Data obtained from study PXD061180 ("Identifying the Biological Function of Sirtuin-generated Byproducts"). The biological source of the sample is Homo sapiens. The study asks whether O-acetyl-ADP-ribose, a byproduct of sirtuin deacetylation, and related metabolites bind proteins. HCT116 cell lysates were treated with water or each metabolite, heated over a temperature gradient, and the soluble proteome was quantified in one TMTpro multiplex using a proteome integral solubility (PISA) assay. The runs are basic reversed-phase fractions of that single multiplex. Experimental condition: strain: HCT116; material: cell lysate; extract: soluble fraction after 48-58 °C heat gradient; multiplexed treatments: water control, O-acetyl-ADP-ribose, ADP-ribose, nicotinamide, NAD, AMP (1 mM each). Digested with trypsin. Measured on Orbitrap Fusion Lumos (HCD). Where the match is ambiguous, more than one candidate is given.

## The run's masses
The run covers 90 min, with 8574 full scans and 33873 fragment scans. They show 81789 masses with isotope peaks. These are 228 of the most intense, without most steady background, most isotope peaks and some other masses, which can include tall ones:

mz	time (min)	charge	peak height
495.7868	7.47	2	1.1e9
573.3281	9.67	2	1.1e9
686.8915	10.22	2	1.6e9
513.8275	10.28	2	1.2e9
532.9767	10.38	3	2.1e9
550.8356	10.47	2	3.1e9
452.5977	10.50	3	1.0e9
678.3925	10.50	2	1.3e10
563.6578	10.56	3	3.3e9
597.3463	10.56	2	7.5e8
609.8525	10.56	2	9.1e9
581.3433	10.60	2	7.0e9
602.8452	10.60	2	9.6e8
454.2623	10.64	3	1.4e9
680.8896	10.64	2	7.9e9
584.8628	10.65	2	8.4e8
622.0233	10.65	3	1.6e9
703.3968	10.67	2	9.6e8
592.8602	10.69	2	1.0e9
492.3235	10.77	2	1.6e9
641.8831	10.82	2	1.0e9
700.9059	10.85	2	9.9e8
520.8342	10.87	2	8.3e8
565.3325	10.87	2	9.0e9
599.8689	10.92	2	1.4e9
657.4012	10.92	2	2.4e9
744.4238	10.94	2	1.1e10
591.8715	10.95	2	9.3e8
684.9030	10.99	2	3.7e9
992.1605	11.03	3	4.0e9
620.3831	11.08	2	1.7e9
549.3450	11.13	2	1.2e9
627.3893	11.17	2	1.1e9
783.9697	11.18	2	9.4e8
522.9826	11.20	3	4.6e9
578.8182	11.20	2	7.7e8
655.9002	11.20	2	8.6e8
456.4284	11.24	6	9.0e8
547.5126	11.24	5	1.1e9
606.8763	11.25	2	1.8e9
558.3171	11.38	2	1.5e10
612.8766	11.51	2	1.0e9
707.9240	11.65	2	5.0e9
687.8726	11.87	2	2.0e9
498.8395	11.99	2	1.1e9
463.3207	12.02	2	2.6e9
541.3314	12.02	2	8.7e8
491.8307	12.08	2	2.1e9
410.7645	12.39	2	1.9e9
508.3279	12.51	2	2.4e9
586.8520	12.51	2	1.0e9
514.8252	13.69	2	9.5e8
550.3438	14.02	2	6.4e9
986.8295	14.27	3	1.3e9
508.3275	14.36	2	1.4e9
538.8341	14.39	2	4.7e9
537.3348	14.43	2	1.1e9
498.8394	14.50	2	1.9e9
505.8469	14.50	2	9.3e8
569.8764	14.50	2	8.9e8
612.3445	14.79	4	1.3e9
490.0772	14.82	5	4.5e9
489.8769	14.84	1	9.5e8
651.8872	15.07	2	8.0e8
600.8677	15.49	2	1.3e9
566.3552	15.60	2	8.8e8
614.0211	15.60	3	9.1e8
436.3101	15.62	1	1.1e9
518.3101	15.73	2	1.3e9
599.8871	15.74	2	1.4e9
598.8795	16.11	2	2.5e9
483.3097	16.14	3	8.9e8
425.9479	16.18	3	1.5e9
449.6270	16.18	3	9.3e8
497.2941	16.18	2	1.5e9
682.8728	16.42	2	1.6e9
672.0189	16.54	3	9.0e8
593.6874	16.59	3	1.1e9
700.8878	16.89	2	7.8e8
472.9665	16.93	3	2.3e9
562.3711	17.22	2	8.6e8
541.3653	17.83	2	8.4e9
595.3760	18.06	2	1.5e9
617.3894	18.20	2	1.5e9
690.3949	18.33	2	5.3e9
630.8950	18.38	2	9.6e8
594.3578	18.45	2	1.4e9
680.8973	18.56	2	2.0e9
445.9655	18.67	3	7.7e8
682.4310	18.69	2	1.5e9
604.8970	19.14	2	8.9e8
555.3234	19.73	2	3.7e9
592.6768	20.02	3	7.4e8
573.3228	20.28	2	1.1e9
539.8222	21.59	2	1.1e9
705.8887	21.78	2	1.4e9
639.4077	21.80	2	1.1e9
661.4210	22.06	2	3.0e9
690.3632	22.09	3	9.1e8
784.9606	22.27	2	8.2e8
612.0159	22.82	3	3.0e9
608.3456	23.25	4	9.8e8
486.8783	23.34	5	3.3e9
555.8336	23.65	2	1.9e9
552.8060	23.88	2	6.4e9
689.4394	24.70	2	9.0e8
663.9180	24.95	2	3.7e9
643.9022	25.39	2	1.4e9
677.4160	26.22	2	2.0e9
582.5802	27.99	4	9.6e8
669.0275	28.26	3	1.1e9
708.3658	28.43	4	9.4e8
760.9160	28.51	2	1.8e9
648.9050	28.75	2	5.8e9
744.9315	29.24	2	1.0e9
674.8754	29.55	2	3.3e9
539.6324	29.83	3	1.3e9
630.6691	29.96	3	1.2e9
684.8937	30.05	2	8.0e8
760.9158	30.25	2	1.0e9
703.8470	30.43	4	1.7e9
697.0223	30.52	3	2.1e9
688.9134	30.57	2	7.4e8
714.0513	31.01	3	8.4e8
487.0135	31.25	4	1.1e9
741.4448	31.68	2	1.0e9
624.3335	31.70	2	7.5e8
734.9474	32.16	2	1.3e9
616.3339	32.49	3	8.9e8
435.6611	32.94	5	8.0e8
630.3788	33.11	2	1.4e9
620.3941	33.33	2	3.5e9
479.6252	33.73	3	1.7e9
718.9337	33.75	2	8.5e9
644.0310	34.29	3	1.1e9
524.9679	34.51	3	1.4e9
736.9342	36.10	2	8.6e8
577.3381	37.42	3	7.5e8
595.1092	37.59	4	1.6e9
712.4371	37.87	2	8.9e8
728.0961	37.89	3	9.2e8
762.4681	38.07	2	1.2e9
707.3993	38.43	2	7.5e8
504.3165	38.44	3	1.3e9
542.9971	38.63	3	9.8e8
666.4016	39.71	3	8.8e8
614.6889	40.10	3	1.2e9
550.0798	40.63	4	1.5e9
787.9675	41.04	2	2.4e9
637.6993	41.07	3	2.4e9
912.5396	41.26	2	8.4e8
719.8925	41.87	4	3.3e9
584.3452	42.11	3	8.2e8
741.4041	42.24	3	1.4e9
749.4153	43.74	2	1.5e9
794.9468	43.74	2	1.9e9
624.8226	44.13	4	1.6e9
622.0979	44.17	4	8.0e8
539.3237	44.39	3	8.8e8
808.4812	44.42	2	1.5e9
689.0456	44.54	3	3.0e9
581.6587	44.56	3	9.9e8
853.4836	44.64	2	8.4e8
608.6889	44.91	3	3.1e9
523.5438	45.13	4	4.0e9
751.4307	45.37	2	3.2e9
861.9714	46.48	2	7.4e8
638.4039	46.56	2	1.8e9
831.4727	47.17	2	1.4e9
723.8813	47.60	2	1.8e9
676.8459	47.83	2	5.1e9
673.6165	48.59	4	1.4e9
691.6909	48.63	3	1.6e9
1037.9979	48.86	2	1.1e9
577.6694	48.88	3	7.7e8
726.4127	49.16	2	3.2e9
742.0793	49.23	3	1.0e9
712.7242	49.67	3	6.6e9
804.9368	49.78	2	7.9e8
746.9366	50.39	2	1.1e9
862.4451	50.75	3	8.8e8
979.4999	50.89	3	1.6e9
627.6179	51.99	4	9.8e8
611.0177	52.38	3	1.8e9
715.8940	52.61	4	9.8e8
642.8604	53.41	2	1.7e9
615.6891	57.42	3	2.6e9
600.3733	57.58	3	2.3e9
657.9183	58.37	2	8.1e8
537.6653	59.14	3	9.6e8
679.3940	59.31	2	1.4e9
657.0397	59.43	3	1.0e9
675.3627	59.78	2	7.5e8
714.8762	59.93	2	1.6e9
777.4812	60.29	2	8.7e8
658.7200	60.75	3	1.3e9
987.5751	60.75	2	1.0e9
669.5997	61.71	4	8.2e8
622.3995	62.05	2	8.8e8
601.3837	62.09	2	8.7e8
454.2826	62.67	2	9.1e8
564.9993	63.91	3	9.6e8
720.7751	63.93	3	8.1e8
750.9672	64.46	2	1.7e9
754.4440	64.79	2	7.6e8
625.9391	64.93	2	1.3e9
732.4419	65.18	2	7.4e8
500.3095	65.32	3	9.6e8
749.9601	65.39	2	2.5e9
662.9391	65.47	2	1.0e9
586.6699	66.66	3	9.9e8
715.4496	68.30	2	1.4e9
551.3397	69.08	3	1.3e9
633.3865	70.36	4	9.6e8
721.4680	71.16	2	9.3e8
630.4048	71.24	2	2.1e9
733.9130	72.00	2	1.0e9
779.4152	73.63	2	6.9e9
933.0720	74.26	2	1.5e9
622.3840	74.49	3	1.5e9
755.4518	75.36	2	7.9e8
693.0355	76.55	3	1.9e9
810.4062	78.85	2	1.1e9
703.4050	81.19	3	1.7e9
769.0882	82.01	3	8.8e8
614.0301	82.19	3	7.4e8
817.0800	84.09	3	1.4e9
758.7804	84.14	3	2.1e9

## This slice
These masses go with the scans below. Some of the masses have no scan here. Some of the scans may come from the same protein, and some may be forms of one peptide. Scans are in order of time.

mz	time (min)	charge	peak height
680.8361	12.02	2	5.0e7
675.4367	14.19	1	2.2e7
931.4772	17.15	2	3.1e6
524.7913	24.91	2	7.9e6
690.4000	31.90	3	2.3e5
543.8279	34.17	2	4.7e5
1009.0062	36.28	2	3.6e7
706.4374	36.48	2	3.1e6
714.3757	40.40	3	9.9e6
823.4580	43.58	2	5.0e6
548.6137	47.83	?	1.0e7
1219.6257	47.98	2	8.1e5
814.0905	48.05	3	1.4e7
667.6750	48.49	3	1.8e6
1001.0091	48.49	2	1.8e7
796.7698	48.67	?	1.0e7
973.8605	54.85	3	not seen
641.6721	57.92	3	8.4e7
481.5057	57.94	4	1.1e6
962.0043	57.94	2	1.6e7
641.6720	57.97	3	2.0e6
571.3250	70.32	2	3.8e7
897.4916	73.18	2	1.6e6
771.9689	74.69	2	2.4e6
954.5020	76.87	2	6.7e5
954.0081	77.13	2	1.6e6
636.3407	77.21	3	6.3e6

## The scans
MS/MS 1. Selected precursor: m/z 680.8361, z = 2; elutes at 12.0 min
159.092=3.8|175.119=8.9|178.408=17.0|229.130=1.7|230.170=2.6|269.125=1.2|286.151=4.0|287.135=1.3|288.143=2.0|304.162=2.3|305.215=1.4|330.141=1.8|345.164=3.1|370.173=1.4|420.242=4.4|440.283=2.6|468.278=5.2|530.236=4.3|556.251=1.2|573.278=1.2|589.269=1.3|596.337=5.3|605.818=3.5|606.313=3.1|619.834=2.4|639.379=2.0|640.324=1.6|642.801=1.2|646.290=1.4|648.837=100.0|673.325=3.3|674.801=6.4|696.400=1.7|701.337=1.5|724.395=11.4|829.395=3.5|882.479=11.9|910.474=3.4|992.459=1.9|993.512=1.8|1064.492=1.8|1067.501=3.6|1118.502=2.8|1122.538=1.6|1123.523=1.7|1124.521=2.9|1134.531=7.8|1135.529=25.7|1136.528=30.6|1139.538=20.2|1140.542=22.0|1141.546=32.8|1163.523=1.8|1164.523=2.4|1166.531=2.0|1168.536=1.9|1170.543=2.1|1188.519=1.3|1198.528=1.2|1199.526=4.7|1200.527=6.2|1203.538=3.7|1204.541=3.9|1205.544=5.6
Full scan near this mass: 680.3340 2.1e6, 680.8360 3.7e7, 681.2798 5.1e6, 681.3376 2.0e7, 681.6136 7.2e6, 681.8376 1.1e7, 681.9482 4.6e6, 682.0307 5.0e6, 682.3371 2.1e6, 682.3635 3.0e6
Explained peaks: 159.092 imm. W, 175.119 y1, 286.151 y2-H2O, 287.135 y2-NH3, 304.162 y2, 305.215 cleaved tag, 440.283 a1, 468.278 b1, 573.278 y4-CH4SO, 596.337 b2, 648.837 prec-CH4SO++, 696.400 a3, 701.337 y5-CH4SO, 724.395 b3, 829.395 y6-CH4SO, 882.479 a4, 910.474 b4, 993.512 b5-CH4SO, 1168.536 b6-H2O
Peptide matches:
* (tmtpro)-YQQWM(ox)ER: strong
Protein: Zinc phosphodiesterase ELAC protein 2 (ELAC2, Q9BQ52)

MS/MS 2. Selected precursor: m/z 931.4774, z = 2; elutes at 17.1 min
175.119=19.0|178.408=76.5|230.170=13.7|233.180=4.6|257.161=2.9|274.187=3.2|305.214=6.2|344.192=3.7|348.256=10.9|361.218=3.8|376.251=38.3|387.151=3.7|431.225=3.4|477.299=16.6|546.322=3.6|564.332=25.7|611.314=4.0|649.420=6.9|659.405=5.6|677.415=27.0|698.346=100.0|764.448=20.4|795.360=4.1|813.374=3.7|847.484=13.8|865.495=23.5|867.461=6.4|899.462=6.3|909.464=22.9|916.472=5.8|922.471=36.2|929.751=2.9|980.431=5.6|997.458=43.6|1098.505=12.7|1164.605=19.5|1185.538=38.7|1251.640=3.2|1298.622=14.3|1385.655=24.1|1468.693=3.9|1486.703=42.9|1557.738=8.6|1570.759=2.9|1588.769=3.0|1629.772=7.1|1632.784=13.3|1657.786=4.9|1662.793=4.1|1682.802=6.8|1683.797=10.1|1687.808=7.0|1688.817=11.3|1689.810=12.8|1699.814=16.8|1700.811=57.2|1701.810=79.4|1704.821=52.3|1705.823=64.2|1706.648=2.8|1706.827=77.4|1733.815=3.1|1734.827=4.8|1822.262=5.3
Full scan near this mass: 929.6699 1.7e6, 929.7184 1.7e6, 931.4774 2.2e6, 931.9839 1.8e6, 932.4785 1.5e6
Explained peaks: 175.119 y1, 257.161 y2-NH3, 274.187 y2, 305.214 cleaved tag, 344.192 y3-NH3, 348.256 a1, 361.218 y3, 376.251 b1, 387.151 int. PSDS, 431.225 y4-NH3, 477.299 b2, 546.322 b3-H2O, 564.332 b3, 611.314 y5, 649.420 a4, 659.405 b4-H2O, 677.415 b4, 698.346 y6, 764.448 b5, 795.360 y7-H2O, 813.374 y7, 847.484 b6-H2O, 865.495 b6, 922.471 prec-H2O++, 980.431 y9-NH3, 997.458 y9, 1098.505 y10, 1164.605 b9, 1185.538 y11, 1251.640 b10, 1298.622 y12, 1385.655 y13, 1468.693 y14-H2O, 1486.703 y14, 1570.759 b13-H2O, 1588.769 b13
Peptide matches:
* (tmtpro)-ATSISTPSDSYSSVR: very strong
Protein: Centrosomal protein of 192 kDa (CEP192, Q8TEP8)

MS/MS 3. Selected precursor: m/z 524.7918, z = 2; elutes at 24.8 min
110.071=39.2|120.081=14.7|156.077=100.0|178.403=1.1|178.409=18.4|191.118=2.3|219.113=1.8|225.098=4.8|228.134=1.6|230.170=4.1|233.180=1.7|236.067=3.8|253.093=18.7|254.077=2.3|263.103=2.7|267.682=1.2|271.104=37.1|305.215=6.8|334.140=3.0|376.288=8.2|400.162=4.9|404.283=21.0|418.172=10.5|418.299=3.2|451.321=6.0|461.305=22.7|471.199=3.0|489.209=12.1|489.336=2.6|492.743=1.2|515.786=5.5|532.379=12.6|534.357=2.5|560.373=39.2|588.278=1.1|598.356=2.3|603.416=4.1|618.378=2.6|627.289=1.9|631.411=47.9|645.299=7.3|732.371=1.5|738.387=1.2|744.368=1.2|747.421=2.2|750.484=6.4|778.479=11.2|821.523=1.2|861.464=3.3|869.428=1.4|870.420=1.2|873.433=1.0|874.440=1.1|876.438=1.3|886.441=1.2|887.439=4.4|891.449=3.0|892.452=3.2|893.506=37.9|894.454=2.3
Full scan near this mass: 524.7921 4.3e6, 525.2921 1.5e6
Explained peaks: 110.071 imm. H, 120.081 imm. F, 156.077 y1, 191.118 int. AF-CO, 219.113 int. AF, 228.134 int. GVA, 253.093 y2-H2O, 263.103 int. FD, 271.104 y2, 305.215 cleaved tag, 334.140 int. AFD, 376.288 a1, 400.162 y3-H2O, 404.283 b1, 418.172 y3, 461.305 b2, 471.199 y4-H2O, 489.209 y4, 515.786 prec-H2O++, 532.379 a3, 560.373 b3, 588.278 y5, 603.416 a4, 627.289 y6-H2O, 631.411 b4, 645.299 y6, 750.484 a5, 778.479 b5, 893.506 b6
Peptide matches:
* (tmtpro)-VGVAFDH: very strong
Protein: Zinc phosphodiesterase ELAC protein 2 (ELAC2, Q9BQ52)

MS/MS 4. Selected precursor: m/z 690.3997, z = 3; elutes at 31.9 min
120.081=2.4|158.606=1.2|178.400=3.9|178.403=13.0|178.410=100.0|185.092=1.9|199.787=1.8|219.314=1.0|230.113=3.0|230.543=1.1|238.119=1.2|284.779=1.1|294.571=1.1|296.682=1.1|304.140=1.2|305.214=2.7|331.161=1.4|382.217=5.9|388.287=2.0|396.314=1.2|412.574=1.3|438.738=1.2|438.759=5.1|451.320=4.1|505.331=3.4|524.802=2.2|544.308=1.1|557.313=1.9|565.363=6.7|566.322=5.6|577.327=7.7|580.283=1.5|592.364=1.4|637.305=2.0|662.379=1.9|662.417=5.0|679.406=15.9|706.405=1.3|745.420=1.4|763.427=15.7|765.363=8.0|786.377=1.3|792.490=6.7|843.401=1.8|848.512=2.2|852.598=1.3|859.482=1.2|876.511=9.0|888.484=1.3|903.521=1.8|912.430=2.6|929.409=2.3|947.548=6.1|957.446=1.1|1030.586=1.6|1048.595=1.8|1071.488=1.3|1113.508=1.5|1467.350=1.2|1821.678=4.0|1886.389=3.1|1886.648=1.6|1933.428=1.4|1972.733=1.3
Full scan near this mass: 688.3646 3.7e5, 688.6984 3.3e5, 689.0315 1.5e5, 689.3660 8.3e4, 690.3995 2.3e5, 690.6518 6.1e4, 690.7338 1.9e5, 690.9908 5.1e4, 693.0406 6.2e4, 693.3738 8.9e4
Explained peaks: 305.214 cleaved tag, 331.161 int. TTQ, 451.320 y1, 505.331 b2, 565.363 y2, 592.364 b3, 662.379 y3-NH3, 679.406 y3, 706.405 b4, 745.420 b5-H2O, 763.427 b5, 792.490 y4, 848.512 a6, 859.482 b6-NH3, 876.511 b6, 903.521 y5-NH3, 947.548 b7, 1030.586 b8-H2O, 1048.595 b8
Peptide matches:
* (tmtpro)-SISNGLATTQINNK(tmtpro): very strong
Protein: UDP-N-acetylglucosamine--peptide N-acetylglucosaminyltransferase 110 kDa subunit (OGT, O15294)

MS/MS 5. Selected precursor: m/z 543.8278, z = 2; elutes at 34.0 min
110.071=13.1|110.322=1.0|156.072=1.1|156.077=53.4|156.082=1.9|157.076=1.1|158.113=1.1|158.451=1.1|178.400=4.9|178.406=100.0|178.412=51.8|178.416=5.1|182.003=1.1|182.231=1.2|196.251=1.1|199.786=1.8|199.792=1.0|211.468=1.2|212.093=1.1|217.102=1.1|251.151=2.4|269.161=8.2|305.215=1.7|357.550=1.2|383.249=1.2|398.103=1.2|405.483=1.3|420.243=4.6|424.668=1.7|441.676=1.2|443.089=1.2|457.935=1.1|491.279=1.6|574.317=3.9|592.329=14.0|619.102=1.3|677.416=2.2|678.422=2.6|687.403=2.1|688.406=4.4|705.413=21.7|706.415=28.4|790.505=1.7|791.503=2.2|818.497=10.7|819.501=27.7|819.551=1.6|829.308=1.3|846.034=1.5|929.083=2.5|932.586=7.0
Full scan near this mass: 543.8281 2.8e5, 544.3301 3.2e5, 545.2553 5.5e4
Explained peaks: 110.071 imm. H, 156.077 y1, 251.151 y2-H2O, 269.161 y2, 305.215 cleaved tag, 420.243 b1, 491.279 b2, 574.317 b3-H2O, 592.329 b3, 677.416 a4, 687.403 b4-H2O, 705.413 b4, 790.505 a5, 818.497 b5
Peptide matches:
* (tmtpro)-DATLLIH: very strong
Protein: Zinc phosphodiesterase ELAC protein 2 (ELAC2, Q9BQ52)

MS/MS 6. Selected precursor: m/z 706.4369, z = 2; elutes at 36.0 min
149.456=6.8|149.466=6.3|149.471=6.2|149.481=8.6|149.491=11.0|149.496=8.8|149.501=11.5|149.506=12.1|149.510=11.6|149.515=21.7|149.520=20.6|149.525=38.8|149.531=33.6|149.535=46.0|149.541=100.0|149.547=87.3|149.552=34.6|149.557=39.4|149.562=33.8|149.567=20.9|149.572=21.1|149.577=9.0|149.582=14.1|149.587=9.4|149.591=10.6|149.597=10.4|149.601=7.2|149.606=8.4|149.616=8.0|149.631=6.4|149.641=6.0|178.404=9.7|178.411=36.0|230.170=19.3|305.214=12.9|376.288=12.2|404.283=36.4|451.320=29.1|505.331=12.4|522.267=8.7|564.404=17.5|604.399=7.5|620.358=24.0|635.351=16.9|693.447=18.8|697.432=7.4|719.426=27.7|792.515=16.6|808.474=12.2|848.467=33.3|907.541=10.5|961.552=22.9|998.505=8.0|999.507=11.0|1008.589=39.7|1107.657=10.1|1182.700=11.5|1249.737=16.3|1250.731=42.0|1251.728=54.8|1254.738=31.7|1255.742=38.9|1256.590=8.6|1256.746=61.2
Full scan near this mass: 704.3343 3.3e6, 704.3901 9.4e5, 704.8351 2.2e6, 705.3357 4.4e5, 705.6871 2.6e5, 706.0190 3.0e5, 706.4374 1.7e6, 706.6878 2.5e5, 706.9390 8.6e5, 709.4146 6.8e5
Explained peaks: 305.214 cleaved tag, 376.288 a1, 404.283 b1, 451.320 y1, 505.331 b2, 564.404 y2, 620.358 b3, 693.447 y3, 697.432 prec-H2O++, 719.426 b4, 792.515 y4, 848.467 b5, 907.541 y5, 961.552 b6, 1008.589 y6
Peptide matches:
* (tmtpro)-VTDVELK(tmtpro): very strong
Protein: Ubiquitin carboxyl-terminal hydrolase 32 (USP32, Q8NFA0)

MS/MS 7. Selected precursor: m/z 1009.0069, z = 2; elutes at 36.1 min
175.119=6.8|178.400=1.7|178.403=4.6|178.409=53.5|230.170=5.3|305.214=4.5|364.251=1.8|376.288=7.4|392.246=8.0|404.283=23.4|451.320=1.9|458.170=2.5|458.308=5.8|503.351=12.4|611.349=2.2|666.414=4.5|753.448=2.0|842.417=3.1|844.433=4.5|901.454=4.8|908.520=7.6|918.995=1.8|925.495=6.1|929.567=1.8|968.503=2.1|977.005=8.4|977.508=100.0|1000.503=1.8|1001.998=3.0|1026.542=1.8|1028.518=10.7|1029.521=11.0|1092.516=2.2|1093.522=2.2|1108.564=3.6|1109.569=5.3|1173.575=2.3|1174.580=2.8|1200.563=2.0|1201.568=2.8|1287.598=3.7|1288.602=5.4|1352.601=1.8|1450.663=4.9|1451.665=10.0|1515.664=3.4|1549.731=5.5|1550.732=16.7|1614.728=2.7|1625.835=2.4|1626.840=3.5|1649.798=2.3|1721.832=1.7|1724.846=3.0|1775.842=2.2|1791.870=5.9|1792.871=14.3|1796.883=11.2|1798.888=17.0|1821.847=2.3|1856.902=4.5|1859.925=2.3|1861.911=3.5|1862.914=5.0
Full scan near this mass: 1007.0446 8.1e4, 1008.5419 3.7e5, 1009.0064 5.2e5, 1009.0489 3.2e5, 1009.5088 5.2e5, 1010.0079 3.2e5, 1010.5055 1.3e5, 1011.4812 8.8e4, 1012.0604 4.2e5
Explained peaks: 175.119 y1, 305.214 cleaved tag, 376.288 a1, 404.283 b1, 458.308 y4, 503.351 b2, 666.414 b3, 753.448 b4, 844.433 y7, 925.495 b6, 977.005 prec-CH4SO++, 1026.542 b7, 1028.518 y9-CH4SO, 1029.521 y9-CH4SO iso1, 1092.516 y9, 1093.522 y9 iso1, 1173.575 b8, 1174.580 b8 iso1, 1200.563 y11-CH4SO, 1201.568 y11-CH4SO iso1, 1287.598 y12-CH4SO, 1288.602 y12-CH4SO iso1, 1450.663 y13-CH4SO, 1549.731 y14-CH4SO
Peptide matches:
* (tmtpro)-VVYSGDTM(ox)PC(cam)EALVR: very strong
Protein: Zinc phosphodiesterase ELAC protein 2 (ELAC2, Q9BQ52)

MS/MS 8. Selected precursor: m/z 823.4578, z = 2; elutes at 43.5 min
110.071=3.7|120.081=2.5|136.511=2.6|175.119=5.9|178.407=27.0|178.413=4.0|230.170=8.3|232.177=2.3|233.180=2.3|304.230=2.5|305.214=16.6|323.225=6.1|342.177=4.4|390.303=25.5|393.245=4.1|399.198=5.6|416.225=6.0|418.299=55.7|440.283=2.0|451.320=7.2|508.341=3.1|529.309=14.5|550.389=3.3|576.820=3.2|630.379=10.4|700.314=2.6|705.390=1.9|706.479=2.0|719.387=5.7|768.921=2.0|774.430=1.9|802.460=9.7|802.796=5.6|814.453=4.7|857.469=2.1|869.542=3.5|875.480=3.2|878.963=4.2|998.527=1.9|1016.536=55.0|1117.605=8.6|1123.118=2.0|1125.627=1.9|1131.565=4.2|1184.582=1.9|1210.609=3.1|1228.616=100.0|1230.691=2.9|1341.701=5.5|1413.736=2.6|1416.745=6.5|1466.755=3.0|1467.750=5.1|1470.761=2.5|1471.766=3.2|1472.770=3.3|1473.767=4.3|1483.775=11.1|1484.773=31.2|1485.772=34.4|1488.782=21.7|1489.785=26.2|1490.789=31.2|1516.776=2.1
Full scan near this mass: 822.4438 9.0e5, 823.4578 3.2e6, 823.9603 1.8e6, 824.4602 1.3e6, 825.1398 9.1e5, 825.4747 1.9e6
Explained peaks: 175.119 y1, 305.214 cleaved tag, 342.177 y3-NH3, 390.303 a1, 399.198 y4-NH3, 416.225 y4, 418.299 b1, 529.309 y5, 630.379 b3, 774.430 b5, 814.453 prec-H2O++, 857.469 b6-H2O, 875.480 b6, 998.527 y10-H2O, 1016.536 y10, 1117.605 b8, 1131.565 y11, 1210.609 y12-H2O, 1228.616 y12, 1230.691 b9
Peptide matches:
* (tmtpro)-LPDGSTIEIGPSR: very strong
Protein: Alpha-centractin (ACTR1A, P61163)

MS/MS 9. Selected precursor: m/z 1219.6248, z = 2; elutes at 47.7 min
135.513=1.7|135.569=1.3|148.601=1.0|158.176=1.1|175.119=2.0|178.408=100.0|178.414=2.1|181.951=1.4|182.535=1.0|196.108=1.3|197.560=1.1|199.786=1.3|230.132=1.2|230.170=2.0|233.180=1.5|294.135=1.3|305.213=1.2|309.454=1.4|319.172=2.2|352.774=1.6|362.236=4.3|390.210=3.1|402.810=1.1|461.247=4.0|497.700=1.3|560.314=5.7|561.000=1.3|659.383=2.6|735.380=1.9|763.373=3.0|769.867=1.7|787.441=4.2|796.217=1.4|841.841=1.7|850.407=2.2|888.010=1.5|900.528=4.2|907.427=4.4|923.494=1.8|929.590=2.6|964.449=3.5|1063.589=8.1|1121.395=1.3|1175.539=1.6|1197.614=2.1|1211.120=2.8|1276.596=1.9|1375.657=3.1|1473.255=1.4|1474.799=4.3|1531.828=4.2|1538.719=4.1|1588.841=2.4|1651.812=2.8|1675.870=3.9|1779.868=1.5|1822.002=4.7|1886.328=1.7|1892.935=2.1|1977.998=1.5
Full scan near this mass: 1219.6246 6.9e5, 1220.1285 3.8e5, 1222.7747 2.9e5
Explained peaks: 175.119 y1, 305.213 cleaved tag, 319.172 y3, 362.236 b1, 390.210 y4, 461.247 y5, 560.314 y6, 659.383 y7, 735.380 a5, 763.373 b5, 787.441 y8, 850.407 b6, 900.528 y9, 907.427 b7, 964.449 b8, 1063.589 y10, 1175.539 b10, 1211.120 prec-NH3++, 1276.596 b11, 1375.657 b12, 1474.799 y14, 1531.828 y15, 1538.719 b13, 1588.841 y16, 1651.812 b14, 1675.870 y17, 1779.868 b15, 1892.935 y19, 1977.998 b17
Peptide matches:
* (tmtpro)-GPSGC(cam)SGGPNTVYLQVVAAGSR: very strong
Protein: Zinc phosphodiesterase ELAC protein 2 (ELAC2, Q9BQ52)

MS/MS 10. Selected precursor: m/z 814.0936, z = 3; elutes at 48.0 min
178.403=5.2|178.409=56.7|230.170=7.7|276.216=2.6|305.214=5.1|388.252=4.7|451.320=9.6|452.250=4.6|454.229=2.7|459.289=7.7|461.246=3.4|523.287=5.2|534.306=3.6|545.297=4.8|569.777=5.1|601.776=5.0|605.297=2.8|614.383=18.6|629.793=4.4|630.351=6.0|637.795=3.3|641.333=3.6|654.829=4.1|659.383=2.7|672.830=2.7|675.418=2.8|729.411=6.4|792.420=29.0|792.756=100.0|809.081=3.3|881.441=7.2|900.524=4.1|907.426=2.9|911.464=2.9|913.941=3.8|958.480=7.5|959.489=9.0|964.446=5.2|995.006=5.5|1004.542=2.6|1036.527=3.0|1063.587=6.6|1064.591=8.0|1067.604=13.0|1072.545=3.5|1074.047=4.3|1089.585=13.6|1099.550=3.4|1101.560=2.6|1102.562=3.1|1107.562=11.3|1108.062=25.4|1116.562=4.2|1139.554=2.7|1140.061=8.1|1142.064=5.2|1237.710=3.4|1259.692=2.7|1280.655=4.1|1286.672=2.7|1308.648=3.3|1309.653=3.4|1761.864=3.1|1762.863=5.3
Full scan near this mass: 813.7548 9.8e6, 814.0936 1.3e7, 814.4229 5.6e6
Explained peaks: 305.214 cleaved tag, 459.289 b2, 461.246 y5, 523.287 y10-H2O++, 659.383 y7, 900.524 y9, 907.426 b7, 964.446 b8, 1063.587 y10, 1064.591 y10 iso1, 1761.864 b15-H2O, 1762.863 b15-H2O iso1
Peptide matches:
* (tmtpro)-GPSGC(cam)SGGPNTVYLQVVAAGSR via the M+2 peak: moderate
Protein: Zinc phosphodiesterase ELAC protein 2 (ELAC2, Q9BQ52), if the peptide is right

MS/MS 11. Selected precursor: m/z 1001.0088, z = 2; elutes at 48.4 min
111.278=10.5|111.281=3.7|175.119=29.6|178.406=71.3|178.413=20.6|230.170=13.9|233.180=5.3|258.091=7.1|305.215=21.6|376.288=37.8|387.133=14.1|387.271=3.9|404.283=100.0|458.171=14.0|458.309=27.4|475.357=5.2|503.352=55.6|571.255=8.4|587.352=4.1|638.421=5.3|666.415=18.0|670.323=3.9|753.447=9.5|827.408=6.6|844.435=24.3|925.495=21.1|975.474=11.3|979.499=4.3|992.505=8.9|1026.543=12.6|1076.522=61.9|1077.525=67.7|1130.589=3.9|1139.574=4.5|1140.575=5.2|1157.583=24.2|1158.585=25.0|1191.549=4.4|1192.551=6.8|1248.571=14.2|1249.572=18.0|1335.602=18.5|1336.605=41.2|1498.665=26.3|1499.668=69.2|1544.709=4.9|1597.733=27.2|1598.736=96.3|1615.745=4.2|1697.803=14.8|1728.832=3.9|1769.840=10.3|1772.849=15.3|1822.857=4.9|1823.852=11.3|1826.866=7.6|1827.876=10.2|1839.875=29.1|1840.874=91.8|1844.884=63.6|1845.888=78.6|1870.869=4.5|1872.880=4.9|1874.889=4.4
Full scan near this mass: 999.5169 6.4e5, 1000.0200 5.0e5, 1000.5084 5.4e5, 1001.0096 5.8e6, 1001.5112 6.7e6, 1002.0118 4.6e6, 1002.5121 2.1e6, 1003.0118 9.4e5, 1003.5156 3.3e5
Against scan 7, the neutral mass is about 16.00 Da lighter. Shared peaks include scan 7's b2, b3, b4, b6, b7, y1, y4 and y7. Moved by the same mass: that scan's b8 to 1157.583, y9 to 1076.522.
Explained peaks: 175.119 y1, 305.215 cleaved tag, 376.288 a1, 387.133 int. PC(cam)E, 387.271 y3, 404.283 b1, 458.171 int. PC(cam)EA, 458.309 y4, 475.357 a2, 503.352 b2, 571.255 int. PC(cam)EAL, 587.352 y5, 638.421 a3, 666.415 b3, 670.323 int. PC(cam)EALV, 753.447 b4, 827.408 y7-NH3, 844.435 y7, 925.495 b6, 975.474 y8, 992.505 prec-NH3++, 1026.543 b7, 1076.522 y9, 1077.525 y9 iso1, 1139.574 b8-H2O, 1140.575 b8-H2O iso1, 1157.583 b8, 1158.585 b8 iso1, 1191.549 y10, 1248.571 y11, 1249.572 y11 iso1, 1335.602 y12, 1498.665 y13, 1597.733 y14
Peptide matches:
* (tmtpro)-VVYSGDTMPC(cam)EALVR: very strong
Protein: Zinc phosphodiesterase ELAC protein 2 (ELAC2, Q9BQ52)

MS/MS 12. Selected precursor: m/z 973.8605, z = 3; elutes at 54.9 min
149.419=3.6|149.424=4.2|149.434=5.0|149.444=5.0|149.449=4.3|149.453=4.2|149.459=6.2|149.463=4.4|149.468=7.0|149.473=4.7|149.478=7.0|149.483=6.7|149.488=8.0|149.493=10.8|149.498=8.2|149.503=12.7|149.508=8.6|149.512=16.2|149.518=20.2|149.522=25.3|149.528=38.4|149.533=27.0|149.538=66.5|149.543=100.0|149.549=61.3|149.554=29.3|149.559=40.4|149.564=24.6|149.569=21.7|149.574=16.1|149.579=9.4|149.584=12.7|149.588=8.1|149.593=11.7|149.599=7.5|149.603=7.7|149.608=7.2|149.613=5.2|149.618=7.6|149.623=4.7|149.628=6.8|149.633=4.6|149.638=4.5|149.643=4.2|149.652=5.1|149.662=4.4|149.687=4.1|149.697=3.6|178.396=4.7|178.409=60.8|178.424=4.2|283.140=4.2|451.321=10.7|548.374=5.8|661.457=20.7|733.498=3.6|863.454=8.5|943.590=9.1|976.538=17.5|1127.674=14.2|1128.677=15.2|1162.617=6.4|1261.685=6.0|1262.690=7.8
Explained peaks: 451.321 y1, 661.457 y3, 863.454 b5, 943.590 y6, 976.538 b6, 1127.674 y8, 1128.677 y8 iso1, 1162.617 b7, 1261.685 b8, 1262.690 b8 iso1
Peptide matches:
* (tmtpro)-TQQSNIWVNM(ox)GNVPSPNAPLK(tmtpro): strong
Protein: Ubiquitin carboxyl-terminal hydrolase 32 (USP32, Q8NFA0)

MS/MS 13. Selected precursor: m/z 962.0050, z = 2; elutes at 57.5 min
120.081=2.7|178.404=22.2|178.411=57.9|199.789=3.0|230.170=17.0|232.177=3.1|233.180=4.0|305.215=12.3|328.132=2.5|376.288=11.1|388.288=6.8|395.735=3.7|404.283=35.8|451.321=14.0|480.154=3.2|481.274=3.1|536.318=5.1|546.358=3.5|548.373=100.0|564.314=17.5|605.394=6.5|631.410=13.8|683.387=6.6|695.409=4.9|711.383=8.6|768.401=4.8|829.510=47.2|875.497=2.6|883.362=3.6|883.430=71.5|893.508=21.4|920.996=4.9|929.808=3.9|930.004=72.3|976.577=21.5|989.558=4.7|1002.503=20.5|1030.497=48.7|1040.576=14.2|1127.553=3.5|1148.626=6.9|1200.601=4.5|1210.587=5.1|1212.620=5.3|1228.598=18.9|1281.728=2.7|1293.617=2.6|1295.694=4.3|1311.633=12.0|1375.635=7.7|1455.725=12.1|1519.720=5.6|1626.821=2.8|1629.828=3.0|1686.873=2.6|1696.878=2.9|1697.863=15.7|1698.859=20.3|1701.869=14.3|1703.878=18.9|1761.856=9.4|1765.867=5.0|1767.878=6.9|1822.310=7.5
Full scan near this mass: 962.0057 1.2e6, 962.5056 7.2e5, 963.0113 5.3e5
Explained peaks: 120.081 imm. F, 305.215 cleaved tag, 376.288 a1, 404.283 b1, 451.321 y1, 480.154 int. C(cam)FGD, 536.318 a2, 548.373 y2, 564.314 b2, 631.410 y3-CH4SO, 683.387 a3, 695.409 y3, 711.383 b3, 768.401 b4, 829.510 y5-CH4SO, 875.497 y5-H2O, 883.430 b5, 893.508 y5, 930.004 prec-CH4SO++, 976.577 y6-CH4SO, 1002.503 a6, 1030.497 b6, 1040.576 y6, 1127.553 b7, 1148.626 y8-CH4SO, 1200.601 a8, 1210.587 b8-H2O, 1212.620 y8, 1228.598 b8, 1295.694 y9-CH4SO, 1311.633 b9-CH4SO, 1375.635 b9, 1455.725 y10-CH4SO, 1519.720 y10
Peptide matches:
* (tmtpro)-VC(cam)FGDFPTM(ox)PK(tmtpro): very strong
Protein: Zinc phosphodiesterase ELAC protein 2 (ELAC2, Q9BQ52)

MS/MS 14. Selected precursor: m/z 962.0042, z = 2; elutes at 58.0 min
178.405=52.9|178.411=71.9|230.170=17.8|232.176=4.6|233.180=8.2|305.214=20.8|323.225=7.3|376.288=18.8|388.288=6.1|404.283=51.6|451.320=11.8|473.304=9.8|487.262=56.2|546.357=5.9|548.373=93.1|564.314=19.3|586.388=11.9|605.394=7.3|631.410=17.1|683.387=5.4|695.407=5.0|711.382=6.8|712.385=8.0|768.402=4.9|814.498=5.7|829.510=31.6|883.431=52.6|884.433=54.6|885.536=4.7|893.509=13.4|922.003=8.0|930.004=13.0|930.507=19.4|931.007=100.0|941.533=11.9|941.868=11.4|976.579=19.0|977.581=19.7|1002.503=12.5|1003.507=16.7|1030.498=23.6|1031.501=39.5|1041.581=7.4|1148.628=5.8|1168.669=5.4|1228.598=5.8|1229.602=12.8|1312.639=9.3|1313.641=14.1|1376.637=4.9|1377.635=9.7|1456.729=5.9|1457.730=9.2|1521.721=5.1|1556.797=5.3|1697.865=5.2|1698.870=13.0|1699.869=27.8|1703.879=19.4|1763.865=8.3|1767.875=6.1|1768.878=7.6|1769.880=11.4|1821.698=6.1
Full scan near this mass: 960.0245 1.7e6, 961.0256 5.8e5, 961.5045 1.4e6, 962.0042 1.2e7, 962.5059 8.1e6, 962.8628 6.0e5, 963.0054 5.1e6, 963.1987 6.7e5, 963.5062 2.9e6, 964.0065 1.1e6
Same precursor as scan 13. The peaks in common include that scan's b4, b5, b6, b8, y1, y2, y3 and y5.
Explained peaks: 305.214 cleaved tag, 376.288 a1, 404.283 b1, 451.320 y1, 548.373 y2, 564.314 b2, 631.410 y3-CH4SO, 683.387 a3, 695.407 y3, 711.382 b3, 768.402 b4, 829.510 y5-CH4SO, 883.431 b5, 884.433 b5 iso1, 893.509 y5, 930.004 prec-CH4SO++, 930.507 prec-CH4SO++ iso1, 976.579 y6-CH4SO, 977.581 y6-CH4SO iso1, 1002.503 a6, 1030.498 b6, 1148.628 y8-CH4SO, 1228.598 b8
Peptide matches:
* (tmtpro)-VC(cam)FGDFPTM(ox)PK(tmtpro): very strong
Protein: Zinc phosphodiesterase ELAC protein 2 (ELAC2, Q9BQ52)

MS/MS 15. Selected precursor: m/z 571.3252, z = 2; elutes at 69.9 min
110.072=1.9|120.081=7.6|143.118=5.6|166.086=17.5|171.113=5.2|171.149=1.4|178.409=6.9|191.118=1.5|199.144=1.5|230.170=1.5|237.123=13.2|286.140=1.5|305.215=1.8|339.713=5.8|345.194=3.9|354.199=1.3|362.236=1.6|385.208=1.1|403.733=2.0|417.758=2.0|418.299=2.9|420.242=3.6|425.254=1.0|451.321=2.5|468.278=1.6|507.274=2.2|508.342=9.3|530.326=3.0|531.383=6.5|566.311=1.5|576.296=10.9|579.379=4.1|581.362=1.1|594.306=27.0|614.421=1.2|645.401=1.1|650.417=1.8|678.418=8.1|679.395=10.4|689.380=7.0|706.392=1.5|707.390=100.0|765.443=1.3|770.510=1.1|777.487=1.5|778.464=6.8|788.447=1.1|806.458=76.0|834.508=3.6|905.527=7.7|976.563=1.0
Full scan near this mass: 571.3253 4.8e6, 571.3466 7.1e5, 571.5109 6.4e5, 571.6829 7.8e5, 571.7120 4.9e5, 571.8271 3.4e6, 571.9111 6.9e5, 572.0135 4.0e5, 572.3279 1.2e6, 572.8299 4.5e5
Explained peaks: 120.081 imm. F, 143.118 int. VA-CO, 166.086 y1, 171.113 int. VA, 171.149 int. VV-CO, 199.144 int. VV, 237.123 y2, 305.215 cleaved tag, 420.242 b1, 507.274 b2, 566.311 a3, 576.296 b3-H2O, 594.306 b3, 679.395 a4, 689.380 b4-H2O, 707.390 b4, 778.464 a5, 788.447 b5-H2O, 806.458 b5, 905.527 b6, 976.563 b7
Peptide matches:
* (tmtpro)-DSSLVVAF: very strong
Protein: Zinc phosphodiesterase ELAC protein 2 (ELAC2, Q9BQ52)

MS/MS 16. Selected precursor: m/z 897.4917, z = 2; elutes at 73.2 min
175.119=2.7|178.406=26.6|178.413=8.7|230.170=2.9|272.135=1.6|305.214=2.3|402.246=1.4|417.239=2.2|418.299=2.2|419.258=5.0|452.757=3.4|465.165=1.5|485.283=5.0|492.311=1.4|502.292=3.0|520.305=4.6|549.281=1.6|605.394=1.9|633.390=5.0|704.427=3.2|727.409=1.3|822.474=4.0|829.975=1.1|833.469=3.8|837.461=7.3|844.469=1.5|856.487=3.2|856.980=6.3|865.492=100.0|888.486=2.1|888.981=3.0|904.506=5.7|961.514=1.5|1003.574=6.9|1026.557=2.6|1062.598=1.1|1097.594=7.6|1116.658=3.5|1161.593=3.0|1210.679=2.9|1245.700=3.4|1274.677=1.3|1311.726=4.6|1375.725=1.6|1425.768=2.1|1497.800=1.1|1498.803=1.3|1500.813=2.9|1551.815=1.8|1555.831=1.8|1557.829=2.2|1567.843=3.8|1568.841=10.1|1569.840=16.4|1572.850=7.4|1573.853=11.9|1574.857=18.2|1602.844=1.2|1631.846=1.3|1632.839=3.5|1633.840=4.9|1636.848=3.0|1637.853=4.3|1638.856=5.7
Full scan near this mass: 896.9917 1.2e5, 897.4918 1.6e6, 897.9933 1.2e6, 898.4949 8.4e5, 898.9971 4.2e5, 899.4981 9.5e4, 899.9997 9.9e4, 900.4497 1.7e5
Explained peaks: 175.119 y1, 272.135 y2-NH3, 305.214 cleaved tag, 402.246 y3, 419.258 b1, 485.283 y4-CH4SO, 492.311 a2, 502.292 b2-H2O, 520.305 b2, 549.281 y4, 605.394 a3, 633.390 b3, 704.427 b4, 727.409 y6-CH4SO, 833.469 b5, 865.492 prec-CH4SO++, 888.486 prec-H2O++, 888.981 prec-NH3++, 904.506 b6, 961.514 y8, 1003.574 b7, 1026.557 y9-CH4SO, 1097.594 y10-CH4SO, 1116.658 b8, 1161.593 y10, 1210.679 y11-CH4SO, 1245.700 b9, 1274.677 y11, 1311.726 y12-CH4SO, 1375.725 y12, 1602.844 b12-NH3
Peptide matches:
* (tmtpro)-NTIAEAVIEM(ox)INR: very strong
Protein: UDP-N-acetylglucosamine--peptide N-acetylglucosaminyltransferase 110 kDa subunit (OGT, O15294)

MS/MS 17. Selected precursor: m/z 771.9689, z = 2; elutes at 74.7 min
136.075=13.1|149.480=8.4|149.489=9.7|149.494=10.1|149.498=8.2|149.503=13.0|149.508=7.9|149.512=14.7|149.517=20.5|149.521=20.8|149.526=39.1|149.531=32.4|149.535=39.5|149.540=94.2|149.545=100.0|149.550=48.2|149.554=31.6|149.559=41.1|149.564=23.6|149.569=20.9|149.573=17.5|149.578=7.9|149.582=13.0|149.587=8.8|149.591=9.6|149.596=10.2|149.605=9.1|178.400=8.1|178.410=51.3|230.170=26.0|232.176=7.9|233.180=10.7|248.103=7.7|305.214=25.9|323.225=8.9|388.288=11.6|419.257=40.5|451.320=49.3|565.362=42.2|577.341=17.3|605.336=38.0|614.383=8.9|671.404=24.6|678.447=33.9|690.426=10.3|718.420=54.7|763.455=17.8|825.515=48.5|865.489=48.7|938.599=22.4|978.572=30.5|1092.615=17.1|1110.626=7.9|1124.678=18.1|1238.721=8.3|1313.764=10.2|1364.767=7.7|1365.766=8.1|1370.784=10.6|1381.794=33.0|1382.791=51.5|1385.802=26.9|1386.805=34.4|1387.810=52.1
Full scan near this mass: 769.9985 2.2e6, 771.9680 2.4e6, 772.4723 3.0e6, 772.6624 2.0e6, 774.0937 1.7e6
Explained peaks: 305.214 cleaved tag, 419.257 b1, 451.320 y1, 565.362 y2, 577.341 a2, 605.336 b2, 678.447 y3, 690.426 a3, 718.420 b3, 763.455 prec-NH3++, 825.515 y4, 865.489 b4, 938.599 y5, 978.572 b5, 1092.615 b6, 1124.678 y6
Peptide matches:
* (tmtpro)-NWLFLNK(tmtpro): very strong
Protein: Ubiquitin carboxyl-terminal hydrolase 32 (USP32, Q8NFA0)

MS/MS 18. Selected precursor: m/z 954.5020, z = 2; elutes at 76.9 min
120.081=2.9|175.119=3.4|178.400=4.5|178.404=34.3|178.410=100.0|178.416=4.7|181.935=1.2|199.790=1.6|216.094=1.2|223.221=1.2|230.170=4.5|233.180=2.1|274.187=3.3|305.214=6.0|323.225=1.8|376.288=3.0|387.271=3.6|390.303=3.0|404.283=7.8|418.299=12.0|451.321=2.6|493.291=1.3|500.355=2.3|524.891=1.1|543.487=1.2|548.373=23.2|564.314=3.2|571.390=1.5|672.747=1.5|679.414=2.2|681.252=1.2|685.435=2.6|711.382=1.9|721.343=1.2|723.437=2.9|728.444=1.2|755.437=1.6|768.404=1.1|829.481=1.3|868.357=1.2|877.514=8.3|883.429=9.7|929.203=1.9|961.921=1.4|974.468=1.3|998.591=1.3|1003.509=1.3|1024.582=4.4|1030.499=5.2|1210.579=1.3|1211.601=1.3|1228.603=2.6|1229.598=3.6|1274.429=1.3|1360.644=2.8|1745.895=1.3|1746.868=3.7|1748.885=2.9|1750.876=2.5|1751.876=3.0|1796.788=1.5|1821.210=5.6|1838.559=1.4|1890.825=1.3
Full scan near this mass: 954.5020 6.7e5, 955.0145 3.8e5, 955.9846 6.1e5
Explained peaks: 120.081 imm. F, 305.214 cleaved tag, 376.288 a1, 404.283 b1, 451.321 y1, 548.373 y2, 564.314 b2, 679.414 y3, 711.382 b3, 768.404 b4, 877.514 y5, 883.429 b5, 1024.582 y6, 1030.499 b6, 1210.579 b8-H2O, 1228.603 b8, 1229.598 b8 iso1
Peptide matches:
* (tmtpro)-VC(cam)FGDFPTMPK(tmtpro) via the M+1 peak: strong
Protein: Zinc phosphodiesterase ELAC protein 2 (ELAC2, Q9BQ52)

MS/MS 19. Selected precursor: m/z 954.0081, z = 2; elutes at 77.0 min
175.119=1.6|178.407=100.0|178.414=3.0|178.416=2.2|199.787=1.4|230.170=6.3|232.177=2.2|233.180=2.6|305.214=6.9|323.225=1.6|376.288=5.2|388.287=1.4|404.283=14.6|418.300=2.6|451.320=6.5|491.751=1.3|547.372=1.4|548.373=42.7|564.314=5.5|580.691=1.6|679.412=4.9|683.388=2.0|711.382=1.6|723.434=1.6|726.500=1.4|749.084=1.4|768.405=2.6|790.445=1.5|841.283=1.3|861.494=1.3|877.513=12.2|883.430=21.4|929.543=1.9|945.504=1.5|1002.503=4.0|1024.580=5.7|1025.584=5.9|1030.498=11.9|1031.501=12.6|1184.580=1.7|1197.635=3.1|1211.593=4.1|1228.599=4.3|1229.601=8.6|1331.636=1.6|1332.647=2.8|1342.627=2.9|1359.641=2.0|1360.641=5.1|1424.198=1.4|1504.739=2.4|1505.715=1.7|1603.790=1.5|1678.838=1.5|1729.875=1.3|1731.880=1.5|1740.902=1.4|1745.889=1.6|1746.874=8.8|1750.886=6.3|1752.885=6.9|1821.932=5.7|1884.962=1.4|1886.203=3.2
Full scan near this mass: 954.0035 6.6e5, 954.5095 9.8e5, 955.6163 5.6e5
Against scan 14, the neutral mass is about 15.99 Da lighter. The peaks in common include scan 14's b2, b3, b4, b5, b6, b8, y1 and y2. Moved by the same mass: that scan's y3 to 679.412, y5 to 877.513.
Explained peaks: 305.214 cleaved tag, 376.288 a1, 404.283 b1, 451.320 y1, 548.373 y2, 564.314 b2, 679.412 y3, 683.388 a3, 711.382 b3, 768.405 b4, 877.513 y5, 883.430 b5, 1002.503 a6, 1024.580 y6, 1025.584 y6 iso1, 1030.498 b6, 1031.501 b6 iso1, 1228.599 b8, 1331.636 a9, 1359.641 b9
Peptide matches:
* (tmtpro)-VC(cam)FGDFPTMPK(tmtpro): very strong
Protein: Zinc phosphodiesterase ELAC protein 2 (ELAC2, Q9BQ52)

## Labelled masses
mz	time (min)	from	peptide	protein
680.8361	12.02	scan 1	(tmtpro)-YQQWM(ox)ER	ELAC2
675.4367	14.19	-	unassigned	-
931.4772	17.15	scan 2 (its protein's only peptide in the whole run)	(tmtpro)-ATSISTPSDSYSSVR	CEP192 (rests on one peptide)
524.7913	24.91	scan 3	(tmtpro)-VGVAFDH	ELAC2
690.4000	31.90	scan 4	(tmtpro)-SISNGLATTQINNK(tmtpro)	OGT
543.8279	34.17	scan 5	(tmtpro)-DATLLIH	ELAC2
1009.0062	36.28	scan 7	(tmtpro)-VVYSGDTM(ox)PC(cam)EALVR	ELAC2
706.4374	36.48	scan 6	(tmtpro)-VTDVELK(tmtpro)	USP32
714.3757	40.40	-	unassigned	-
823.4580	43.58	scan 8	(tmtpro)-LPDGSTIEIGPSR	ACTR1A
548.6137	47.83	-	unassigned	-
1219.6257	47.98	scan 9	(tmtpro)-GPSGC(cam)SGGPNTVYLQVVAAGSR	ELAC2
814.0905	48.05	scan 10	(tmtpro)-GPSGC(cam)SGGPNTVYLQVVAAGSR via the M+2 peak (uncertain)	ELAC2, if the peptide is right
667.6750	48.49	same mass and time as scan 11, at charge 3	(tmtpro)-VVYSGDTMPC(cam)EALVR	ELAC2
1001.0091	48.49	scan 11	(tmtpro)-VVYSGDTMPC(cam)EALVR	ELAC2
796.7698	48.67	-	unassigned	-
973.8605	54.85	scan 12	(tmtpro)-TQQSNIWVNM(ox)GNVPSPNAPLK(tmtpro)	USP32
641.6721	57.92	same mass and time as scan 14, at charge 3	(tmtpro)-VC(cam)FGDFPTM(ox)PK(tmtpro)	ELAC2
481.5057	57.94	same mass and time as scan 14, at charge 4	(tmtpro)-VC(cam)FGDFPTM(ox)PK(tmtpro)	ELAC2
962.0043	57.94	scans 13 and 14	(tmtpro)-VC(cam)FGDFPTM(ox)PK(tmtpro)	ELAC2
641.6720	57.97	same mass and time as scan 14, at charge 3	(tmtpro)-VC(cam)FGDFPTM(ox)PK(tmtpro)	ELAC2
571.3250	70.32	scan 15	(tmtpro)-DSSLVVAF	ELAC2
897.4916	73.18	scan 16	(tmtpro)-NTIAEAVIEM(ox)INR	OGT
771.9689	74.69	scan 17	(tmtpro)-NWLFLNK(tmtpro)	USP32
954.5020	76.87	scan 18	(tmtpro)-VC(cam)FGDFPTMPK(tmtpro) via the M+1 peak	ELAC2
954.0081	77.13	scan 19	(tmtpro)-VC(cam)FGDFPTMPK(tmtpro)	ELAC2
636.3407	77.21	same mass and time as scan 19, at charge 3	(tmtpro)-VC(cam)FGDFPTMPK(tmtpro)	ELAC2

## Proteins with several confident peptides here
- Scans 1, 3, 5, 7, 9, 11, 13, 14, 15, 18 and 19: 7 peptides of Zinc phosphodiesterase ELAC protein 2 (ELAC2, Q9BQ52). These scans cover residues 47-68, 236-243, 354-360, 661-675, 679-685, 743-749 and 752-762 of its 826 residues. Scan 10 may belong here too.
- Scans 4 and 16: 2 peptides of UDP-N-acetylglucosamine--peptide N-acetylglucosaminyltransferase 110 kDa subunit (OGT, O15294). These scans cover residues 780-792 and 803-816 of its 1046 residues.
- Scans 6, 12 and 17: 3 peptides of Ubiquitin carboxyl-terminal hydrolase 32 (USP32, Q8NFA0). These scans cover residues 20-26, 148-154 and 613-633 of its 1604 residues.